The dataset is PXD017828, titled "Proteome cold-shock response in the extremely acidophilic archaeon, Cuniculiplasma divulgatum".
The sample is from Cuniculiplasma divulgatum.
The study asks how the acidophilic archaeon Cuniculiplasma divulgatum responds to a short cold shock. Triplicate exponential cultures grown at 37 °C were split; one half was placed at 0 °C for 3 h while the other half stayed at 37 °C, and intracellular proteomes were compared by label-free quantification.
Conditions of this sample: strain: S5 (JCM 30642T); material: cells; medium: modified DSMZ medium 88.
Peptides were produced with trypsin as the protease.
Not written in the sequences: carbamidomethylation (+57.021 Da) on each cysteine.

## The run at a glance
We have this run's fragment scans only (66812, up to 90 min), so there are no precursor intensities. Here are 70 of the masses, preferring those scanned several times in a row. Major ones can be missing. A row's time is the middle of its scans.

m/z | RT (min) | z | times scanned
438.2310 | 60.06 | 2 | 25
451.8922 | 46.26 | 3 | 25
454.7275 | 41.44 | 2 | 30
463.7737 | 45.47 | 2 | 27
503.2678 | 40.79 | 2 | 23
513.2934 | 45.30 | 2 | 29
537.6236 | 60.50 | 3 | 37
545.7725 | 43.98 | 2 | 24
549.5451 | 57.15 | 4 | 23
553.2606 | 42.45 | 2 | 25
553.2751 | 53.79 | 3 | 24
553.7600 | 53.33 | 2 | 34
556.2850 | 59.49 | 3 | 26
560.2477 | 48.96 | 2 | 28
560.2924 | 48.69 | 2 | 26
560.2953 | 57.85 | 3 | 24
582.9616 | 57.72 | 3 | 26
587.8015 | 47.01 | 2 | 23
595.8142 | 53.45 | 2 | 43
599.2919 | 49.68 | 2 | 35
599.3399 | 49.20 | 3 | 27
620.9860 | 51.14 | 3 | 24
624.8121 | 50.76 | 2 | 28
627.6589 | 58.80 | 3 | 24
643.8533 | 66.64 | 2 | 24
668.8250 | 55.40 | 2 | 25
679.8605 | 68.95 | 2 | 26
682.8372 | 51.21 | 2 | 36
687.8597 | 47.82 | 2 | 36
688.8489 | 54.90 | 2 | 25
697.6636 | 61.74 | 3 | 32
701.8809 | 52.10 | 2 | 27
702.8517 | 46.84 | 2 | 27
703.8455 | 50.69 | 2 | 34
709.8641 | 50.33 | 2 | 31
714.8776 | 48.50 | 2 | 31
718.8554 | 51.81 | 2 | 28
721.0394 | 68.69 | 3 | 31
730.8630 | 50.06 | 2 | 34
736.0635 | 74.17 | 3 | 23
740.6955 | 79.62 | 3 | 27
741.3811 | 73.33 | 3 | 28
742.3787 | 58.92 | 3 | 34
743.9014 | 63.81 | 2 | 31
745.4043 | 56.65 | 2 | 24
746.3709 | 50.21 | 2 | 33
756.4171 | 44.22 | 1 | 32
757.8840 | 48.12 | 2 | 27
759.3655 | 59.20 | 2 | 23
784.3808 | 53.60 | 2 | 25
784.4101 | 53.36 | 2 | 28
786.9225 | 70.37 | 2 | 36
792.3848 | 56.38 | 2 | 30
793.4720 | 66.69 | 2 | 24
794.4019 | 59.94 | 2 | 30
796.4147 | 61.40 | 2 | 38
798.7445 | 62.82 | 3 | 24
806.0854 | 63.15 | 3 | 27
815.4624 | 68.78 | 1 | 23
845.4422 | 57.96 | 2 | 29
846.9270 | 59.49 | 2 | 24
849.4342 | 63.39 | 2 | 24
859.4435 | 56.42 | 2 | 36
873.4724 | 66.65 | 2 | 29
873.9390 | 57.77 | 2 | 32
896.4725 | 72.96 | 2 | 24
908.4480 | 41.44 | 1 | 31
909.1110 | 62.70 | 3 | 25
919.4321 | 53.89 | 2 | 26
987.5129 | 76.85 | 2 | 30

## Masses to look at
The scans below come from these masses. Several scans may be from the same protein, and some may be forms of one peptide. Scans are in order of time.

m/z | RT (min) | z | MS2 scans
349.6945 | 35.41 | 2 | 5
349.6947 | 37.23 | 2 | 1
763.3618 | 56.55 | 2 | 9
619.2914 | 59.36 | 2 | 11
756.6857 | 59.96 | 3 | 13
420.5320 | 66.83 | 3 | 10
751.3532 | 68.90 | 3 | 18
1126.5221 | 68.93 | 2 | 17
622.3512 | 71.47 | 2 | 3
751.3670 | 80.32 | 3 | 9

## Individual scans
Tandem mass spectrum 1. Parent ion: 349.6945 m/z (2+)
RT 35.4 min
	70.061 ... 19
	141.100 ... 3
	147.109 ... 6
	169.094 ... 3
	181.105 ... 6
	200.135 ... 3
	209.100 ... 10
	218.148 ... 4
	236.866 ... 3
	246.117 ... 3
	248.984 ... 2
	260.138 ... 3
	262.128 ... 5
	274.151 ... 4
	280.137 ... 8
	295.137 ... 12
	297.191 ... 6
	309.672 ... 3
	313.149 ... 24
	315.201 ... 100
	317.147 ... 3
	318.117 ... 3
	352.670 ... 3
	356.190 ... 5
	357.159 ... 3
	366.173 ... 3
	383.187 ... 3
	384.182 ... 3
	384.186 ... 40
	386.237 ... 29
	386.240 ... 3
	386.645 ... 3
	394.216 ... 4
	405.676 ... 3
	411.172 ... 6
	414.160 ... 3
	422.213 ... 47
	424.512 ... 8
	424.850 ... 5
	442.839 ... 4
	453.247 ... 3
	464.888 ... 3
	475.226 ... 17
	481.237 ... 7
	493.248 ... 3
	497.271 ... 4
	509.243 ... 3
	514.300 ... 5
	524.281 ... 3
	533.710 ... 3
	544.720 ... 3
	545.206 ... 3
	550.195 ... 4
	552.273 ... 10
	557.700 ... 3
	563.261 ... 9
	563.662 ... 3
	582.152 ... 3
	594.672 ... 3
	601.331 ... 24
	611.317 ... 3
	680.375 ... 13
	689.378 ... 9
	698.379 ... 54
Assigned peaks: [(218.148, "y2 +AK"), (315.201, "y3 +P"), (386.240, "y4 +A"), (514.300, "y5 +Q"), (601.331, "y6 +S"), (313.149, "b3 +PSQ"), (384.186, "b4 +A"), (481.237, "b5 +P"), (552.273, "b6 +A"), (297.191, "y3-H2O"), (497.271, "y5-NH3"), (295.137, "b3-H2O"), (366.173, "b4-H2O"), (356.190, "a4"), (524.281, "a6"), (698.379, "parent")]
Best candidate: PSQAPAK (confidence 99%)

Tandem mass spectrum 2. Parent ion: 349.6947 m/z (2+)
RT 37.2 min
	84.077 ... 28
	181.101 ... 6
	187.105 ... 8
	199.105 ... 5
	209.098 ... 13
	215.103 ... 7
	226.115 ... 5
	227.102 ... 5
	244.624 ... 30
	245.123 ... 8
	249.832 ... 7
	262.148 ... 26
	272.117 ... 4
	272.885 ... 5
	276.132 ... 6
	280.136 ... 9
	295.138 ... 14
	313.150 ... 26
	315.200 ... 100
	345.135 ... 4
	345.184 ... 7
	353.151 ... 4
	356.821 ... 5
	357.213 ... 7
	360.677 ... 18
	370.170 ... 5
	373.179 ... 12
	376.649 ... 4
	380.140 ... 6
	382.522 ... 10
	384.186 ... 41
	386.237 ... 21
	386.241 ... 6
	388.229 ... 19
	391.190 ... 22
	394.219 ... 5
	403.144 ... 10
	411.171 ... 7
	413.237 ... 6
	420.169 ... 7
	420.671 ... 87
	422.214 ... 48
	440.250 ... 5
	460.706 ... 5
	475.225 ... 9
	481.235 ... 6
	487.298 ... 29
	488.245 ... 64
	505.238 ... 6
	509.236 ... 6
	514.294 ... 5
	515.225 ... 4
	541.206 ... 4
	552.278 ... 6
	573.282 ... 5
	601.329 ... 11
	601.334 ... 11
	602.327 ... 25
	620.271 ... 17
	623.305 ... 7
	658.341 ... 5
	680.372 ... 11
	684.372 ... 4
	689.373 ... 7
Same precursor as scan 1, but 2 min later. Recurring here: scan 1's b3, b4, b5, b6, y3, y4, y5 and y6.
Assigned peaks: [(315.200, "y3 +PAK"), (386.241, "y4 +A"), (514.294, "y5 +Q"), (601.329, "y6 +S"), (313.150, "b3 +PSQ"), (384.186, "b4 +A"), (481.235, "b5 +P"), (552.278, "b6 +A"), (295.138, "b3-H2O")]
Best candidate: PSQAPAK (confidence 98%)

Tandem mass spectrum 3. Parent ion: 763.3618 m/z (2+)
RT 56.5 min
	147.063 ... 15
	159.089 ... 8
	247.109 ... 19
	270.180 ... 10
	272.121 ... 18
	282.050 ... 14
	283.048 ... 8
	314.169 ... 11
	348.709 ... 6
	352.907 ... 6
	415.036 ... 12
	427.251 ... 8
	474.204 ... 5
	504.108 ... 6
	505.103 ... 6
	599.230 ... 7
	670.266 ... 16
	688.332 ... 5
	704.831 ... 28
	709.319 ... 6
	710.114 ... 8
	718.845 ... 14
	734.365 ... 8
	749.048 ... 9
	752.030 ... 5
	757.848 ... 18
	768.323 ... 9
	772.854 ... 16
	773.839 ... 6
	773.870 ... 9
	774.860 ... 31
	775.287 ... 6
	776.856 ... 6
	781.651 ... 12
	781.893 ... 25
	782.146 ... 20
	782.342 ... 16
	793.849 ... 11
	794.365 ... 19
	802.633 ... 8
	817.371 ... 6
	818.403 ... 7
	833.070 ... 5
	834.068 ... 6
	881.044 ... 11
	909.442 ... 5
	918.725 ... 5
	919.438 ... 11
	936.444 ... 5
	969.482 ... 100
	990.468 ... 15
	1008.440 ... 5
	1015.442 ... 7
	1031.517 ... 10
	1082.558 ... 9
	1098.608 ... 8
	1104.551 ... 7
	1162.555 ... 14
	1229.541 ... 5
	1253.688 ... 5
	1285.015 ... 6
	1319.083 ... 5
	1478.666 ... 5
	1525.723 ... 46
Assigned peaks: nothing assigned
Best candidate: none found

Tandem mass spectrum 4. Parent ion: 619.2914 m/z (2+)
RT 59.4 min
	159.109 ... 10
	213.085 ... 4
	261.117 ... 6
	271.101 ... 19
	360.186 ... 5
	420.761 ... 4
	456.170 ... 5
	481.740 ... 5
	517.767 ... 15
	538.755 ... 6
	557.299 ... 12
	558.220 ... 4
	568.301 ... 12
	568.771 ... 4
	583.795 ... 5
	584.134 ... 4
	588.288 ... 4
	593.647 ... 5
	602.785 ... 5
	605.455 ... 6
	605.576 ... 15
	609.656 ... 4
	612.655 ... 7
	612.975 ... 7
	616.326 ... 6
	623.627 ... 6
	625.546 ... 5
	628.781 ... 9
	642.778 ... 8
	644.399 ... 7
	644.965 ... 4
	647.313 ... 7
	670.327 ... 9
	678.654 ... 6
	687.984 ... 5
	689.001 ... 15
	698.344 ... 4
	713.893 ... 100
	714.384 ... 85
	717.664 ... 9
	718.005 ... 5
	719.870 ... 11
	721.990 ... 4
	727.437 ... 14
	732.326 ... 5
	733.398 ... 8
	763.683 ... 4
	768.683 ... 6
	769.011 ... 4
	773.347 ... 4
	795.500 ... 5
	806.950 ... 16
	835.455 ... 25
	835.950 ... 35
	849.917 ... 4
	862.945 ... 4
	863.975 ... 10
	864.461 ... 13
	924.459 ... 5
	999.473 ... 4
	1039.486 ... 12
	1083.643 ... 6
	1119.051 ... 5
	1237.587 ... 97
Assigned peaks: [(924.459, "y7"), (1039.486, "y8 +D"), (568.771, "y9(2+) +P"), (1237.587, "parent")]
Best candidate: TPDSSIWEFR (confidence 90%)

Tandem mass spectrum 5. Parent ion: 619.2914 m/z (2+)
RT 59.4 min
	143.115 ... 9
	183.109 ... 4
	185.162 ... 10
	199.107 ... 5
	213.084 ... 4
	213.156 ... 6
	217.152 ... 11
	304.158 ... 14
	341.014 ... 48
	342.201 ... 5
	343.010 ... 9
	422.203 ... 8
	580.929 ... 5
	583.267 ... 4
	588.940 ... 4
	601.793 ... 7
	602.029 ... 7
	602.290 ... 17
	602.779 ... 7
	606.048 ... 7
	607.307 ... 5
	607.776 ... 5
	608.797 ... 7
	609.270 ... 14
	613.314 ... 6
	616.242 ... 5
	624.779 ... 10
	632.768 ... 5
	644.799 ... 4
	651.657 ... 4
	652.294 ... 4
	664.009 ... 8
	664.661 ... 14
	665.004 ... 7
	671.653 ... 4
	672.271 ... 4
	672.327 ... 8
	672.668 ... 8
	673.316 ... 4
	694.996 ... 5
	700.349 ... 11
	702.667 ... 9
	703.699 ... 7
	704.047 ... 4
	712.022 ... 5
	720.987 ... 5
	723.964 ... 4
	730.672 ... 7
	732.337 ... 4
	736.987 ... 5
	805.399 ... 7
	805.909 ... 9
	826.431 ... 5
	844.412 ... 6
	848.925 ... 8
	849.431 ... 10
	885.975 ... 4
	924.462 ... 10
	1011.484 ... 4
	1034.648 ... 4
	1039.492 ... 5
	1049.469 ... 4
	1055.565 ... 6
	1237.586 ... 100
Assigned peaks: [(924.462, "y7"), (1039.492, "y8 +D"), (199.107, "b2 +TP"), (583.267, "b6-H2O"), (1237.586, "parent")]
Best candidate: TPDSSIWEFR (confidence 60%)

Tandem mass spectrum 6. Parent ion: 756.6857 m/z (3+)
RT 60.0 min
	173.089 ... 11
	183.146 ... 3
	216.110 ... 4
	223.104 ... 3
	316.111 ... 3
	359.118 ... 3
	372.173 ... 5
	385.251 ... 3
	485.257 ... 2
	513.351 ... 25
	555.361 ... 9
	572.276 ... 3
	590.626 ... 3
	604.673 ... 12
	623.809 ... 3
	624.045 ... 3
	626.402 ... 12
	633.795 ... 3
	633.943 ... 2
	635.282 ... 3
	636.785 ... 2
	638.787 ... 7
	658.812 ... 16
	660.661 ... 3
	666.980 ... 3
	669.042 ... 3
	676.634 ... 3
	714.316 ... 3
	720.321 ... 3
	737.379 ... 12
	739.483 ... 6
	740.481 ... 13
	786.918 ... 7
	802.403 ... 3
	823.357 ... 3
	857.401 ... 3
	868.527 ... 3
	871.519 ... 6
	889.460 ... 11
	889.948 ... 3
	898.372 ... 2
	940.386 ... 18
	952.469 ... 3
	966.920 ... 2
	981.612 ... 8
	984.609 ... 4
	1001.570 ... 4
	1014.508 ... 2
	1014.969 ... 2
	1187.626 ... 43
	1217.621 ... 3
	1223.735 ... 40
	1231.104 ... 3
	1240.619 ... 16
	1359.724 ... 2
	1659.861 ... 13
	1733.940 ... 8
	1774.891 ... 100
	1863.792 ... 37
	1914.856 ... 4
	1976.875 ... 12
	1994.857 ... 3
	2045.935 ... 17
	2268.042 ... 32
Assigned peaks: [(223.104, "y2 +FG"), (823.357, "b15(2+)"), (966.920, "b18(2+) +LSS"), (2045.935, "b19 +L"), (1914.856, "b18-H2O"), (1014.969, "b19-NH3(2+)"), (2268.042, "parent")]
Best candidate: KEEKPEANEEDAM[Oxidation]AGLSSLFG (confidence 60%)

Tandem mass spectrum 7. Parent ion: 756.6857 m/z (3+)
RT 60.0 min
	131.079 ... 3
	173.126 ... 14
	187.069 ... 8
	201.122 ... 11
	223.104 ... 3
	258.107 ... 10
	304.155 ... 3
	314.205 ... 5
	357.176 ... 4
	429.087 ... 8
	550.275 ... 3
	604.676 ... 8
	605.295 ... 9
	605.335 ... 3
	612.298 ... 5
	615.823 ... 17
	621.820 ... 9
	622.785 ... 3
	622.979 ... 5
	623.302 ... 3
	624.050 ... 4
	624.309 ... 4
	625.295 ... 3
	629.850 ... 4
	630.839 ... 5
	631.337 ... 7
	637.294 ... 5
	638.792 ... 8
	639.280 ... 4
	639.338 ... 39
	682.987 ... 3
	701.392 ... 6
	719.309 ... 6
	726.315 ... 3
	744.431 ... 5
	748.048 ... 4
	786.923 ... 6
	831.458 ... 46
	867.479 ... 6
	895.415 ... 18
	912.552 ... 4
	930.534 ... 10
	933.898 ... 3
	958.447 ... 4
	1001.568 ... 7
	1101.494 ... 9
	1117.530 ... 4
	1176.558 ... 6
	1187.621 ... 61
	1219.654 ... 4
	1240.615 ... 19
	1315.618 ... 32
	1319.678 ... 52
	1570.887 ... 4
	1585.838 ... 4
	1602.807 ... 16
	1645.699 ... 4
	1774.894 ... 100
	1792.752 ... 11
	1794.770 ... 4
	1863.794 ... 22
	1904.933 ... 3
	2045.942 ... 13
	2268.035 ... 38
Assigned peaks: [(223.104, "y2 +FG"), (1645.699, "b15"), (2045.942, "b19"), (605.335, "y6-H2O"), (2268.035, "parent")]
Best candidate: KEEKPEANEEDAM[Oxidation]AGLSSLFG (confidence 60%)

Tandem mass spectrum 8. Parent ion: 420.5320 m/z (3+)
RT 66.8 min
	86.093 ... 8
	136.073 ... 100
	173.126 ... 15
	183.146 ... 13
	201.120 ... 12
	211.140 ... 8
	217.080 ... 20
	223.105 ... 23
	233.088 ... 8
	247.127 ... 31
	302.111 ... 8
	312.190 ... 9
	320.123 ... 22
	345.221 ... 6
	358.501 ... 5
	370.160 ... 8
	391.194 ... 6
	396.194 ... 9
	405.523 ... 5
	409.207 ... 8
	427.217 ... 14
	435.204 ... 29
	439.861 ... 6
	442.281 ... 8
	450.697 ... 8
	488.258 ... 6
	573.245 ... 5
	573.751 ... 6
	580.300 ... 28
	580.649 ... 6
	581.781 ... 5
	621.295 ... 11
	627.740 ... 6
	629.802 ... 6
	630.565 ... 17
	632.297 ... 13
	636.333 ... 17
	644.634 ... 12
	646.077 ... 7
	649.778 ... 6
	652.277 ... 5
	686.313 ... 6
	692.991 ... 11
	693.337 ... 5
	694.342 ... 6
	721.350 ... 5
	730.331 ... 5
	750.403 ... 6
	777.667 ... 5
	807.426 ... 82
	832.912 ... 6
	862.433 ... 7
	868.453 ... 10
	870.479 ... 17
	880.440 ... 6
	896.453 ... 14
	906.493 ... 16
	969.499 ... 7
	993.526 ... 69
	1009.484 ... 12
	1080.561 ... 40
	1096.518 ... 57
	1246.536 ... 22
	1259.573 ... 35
Assigned peaks: nothing assigned
Best candidate: no peptide assigned

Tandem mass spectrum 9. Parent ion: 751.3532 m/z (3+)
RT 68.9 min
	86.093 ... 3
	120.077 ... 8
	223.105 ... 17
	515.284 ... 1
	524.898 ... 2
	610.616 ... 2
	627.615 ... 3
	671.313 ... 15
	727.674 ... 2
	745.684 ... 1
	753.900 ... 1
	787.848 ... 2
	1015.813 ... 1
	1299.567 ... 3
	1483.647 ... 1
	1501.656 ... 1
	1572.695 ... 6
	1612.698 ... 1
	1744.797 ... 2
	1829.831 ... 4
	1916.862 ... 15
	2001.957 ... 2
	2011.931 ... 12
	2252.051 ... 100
Assigned peaks: [(223.105, "y2 +FG"), (515.284, "b4"), (1299.567, "b11"), (1501.656, "b13 +AM"), (1572.695, "b14 +A"), (1829.831, "b17 +GLS"), (1916.862, "b18 +S"), (1483.647, "b13-H2O"), (1612.698, "b15-NH3"), (2011.931, "b19-H2O"), (745.684, "parent-NH3(3+)"), (2252.051, "parent")]
Best candidate: KEEKPEANEEDAMAGLSSLFG (confidence 90%)

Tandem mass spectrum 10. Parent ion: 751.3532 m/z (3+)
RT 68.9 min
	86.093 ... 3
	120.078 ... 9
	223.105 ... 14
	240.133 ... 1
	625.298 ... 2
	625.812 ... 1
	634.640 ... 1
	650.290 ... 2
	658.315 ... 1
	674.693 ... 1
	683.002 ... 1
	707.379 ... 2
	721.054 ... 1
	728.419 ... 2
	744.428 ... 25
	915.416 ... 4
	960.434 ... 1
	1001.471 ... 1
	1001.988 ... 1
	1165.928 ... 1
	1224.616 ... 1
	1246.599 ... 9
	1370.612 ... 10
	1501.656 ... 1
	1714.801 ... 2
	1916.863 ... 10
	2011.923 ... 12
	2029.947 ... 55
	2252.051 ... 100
Assigned peaks: [(650.290, "b11(2+)"), (1370.612, "b12 +A"), (1501.656, "b13 +M"), (915.416, "b17(2+)"), (1916.863, "b18 +S"), (2029.947, "b19 +L"), (240.133, "b2-H2O"), (2011.923, "b19-H2O"), (2252.051, "parent")]
Best candidate: KEEKPEANEEDAMAGLSSLFG (confidence 90%)

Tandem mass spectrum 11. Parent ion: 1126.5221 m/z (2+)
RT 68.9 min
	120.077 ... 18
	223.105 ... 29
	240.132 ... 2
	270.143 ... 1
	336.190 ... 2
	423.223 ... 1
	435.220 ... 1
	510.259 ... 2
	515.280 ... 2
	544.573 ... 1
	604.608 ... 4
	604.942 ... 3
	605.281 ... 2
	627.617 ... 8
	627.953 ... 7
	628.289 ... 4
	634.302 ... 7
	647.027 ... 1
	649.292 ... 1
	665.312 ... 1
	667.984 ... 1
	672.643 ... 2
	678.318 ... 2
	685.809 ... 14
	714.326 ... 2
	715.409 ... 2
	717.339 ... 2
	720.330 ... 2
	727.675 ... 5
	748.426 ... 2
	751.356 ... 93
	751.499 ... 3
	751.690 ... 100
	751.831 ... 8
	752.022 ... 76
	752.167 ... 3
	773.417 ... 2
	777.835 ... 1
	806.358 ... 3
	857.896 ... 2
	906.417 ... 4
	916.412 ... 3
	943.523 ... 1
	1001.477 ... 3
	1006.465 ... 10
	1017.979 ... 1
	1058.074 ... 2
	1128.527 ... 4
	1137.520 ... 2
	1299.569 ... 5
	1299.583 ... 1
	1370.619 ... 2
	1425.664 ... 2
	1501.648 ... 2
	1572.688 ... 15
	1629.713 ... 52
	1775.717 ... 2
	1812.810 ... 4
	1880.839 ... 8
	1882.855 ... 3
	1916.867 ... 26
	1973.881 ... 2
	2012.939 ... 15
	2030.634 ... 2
Same neutral mass as scan 9, at another charge and at about the same time. The peaks in common include scan 9's b4, b11, b13, b14, b18 and y2.
Assigned peaks: [(223.105, "y2 +FG"), (336.190, "y3 +L"), (423.223, "y4 +S"), (510.259, "y5 +S"), (515.280, "b4"), (1299.569, "b11"), (1370.619, "b12 +A"), (685.809, "b12(2+)"), (1501.648, "b13 +M"), (1572.688, "b14 +A"), (1629.713, "b15 +G"), (1916.867, "b18 +LSS"), (240.132, "b2-H2O"), (777.835, "b14-H2O(2+)"), (806.358, "b15-H2O(2+)"), (1812.810, "b17-NH3"), (906.417, "b17-H2O(2+)"), (2012.939, "b19-NH3"), (1006.465, "b19-H2O(2+)")]
Best candidate: KEEKPEANEEDAMAGLSSLFG (confidence 99%)

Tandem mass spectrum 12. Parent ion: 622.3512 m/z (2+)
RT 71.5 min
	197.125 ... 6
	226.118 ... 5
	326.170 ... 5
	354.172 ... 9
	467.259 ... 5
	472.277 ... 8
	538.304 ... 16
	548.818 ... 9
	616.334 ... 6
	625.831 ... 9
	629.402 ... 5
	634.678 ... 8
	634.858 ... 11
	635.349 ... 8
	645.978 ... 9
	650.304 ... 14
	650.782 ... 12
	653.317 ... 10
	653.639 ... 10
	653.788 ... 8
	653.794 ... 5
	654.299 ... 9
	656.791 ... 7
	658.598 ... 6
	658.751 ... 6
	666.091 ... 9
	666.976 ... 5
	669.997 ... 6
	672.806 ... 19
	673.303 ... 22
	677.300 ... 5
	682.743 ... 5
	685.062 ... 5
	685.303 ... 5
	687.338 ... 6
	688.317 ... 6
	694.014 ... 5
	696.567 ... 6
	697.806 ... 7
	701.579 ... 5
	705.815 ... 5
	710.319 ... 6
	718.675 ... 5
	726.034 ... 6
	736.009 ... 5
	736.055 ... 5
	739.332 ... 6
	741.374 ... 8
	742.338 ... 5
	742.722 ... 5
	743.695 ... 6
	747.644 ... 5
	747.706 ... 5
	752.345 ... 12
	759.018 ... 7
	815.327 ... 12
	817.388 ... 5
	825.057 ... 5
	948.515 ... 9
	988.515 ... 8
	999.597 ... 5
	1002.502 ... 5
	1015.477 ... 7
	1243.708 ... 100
Assigned peaks: [(629.402, "y5"), (999.597, "y8 +QEI"), (548.818, "y9(2+) +P"), (1243.708, "parent")]
Best candidate: FPQEIIDLIR (confidence 90%)

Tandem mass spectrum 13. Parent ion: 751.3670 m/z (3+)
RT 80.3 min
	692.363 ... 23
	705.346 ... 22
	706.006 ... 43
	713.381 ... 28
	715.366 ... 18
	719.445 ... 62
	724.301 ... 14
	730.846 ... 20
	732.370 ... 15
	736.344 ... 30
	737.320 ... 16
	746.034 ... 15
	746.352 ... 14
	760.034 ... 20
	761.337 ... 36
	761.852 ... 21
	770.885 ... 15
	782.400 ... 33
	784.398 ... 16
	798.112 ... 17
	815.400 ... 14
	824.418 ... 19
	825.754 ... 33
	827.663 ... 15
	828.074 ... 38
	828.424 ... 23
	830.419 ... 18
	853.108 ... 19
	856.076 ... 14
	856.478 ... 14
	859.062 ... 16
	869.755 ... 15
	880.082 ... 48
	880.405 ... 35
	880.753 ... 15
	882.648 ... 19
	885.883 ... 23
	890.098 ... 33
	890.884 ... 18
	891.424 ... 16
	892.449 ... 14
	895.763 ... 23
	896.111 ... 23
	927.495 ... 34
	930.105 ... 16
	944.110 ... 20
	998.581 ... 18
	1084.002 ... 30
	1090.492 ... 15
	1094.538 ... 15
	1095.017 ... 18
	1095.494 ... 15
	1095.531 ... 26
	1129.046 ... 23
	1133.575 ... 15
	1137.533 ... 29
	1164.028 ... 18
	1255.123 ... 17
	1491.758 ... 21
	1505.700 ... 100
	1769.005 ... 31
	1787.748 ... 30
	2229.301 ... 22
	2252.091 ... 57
Assigned peaks: [(1094.538, "y9"), (782.400, "y13(2+)"), (824.418, "y14-NH3(2+)"), (2252.091, "parent")]
Best candidate: ETDELTVEQIEDIENSFLK (confidence 60%)

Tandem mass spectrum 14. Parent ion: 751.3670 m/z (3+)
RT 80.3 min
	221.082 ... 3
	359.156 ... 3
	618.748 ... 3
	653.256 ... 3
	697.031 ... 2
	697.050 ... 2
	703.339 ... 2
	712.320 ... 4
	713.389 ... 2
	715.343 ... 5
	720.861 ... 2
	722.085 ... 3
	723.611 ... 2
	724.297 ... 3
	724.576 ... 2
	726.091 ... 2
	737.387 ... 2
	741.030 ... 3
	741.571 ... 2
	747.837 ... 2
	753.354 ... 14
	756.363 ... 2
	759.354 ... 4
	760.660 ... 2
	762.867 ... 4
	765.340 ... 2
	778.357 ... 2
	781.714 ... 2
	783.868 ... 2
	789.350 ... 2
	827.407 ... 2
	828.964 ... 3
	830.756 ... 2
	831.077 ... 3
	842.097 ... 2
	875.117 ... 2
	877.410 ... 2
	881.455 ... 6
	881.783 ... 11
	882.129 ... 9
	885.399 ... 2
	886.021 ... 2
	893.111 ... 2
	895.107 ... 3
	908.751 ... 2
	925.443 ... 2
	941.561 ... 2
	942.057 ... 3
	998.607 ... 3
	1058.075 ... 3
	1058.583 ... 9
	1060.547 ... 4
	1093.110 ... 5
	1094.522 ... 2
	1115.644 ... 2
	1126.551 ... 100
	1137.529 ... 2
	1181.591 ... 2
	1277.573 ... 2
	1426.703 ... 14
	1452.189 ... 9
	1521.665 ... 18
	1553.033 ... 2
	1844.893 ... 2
Assigned peaks: [(737.387, "y6"), (1094.522, "y9 +EDI"), (1126.551, "parent(2+)")]
Best candidate: ETDELTVEQIEDIENSFLK (confidence 60%)

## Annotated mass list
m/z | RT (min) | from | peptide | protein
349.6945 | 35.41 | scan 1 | PSQAPAK | rpl12
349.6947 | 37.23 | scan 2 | PSQAPAK | rpl12
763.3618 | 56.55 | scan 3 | unassigned | -
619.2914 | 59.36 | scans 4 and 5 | TPDSSIWEFR | Glucoamylase (A0A1N5V2R1)
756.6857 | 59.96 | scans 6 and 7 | KEEKPEANEEDAM[Oxidation]AGLSSLFG (uncertain) | rpl12, if the peptide is right
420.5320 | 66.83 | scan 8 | unassigned | -
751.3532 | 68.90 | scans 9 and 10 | KEEKPEANEEDAMAGLSSLFG | rpl12
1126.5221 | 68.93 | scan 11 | KEEKPEANEEDAMAGLSSLFG | rpl12
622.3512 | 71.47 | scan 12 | FPQEIIDLIR | NADH:flavin oxidoreductase (A0A1N5WJT7)
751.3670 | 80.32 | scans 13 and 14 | ETDELTVEQIEDIENSFLK (uncertain) | NADH:flavin oxidoreductase (A0A1N5WJT7), if the peptide is right

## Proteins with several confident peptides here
- Scans 1, 2, 9, 10 and 11: 2 peptides of Large ribosomal subunit protein P1 (rpl12, A0A1N5SIB9). These scans cover residues 66-72 and 81-101 of its 101 residues. Scans 6 and 7 may belong here too.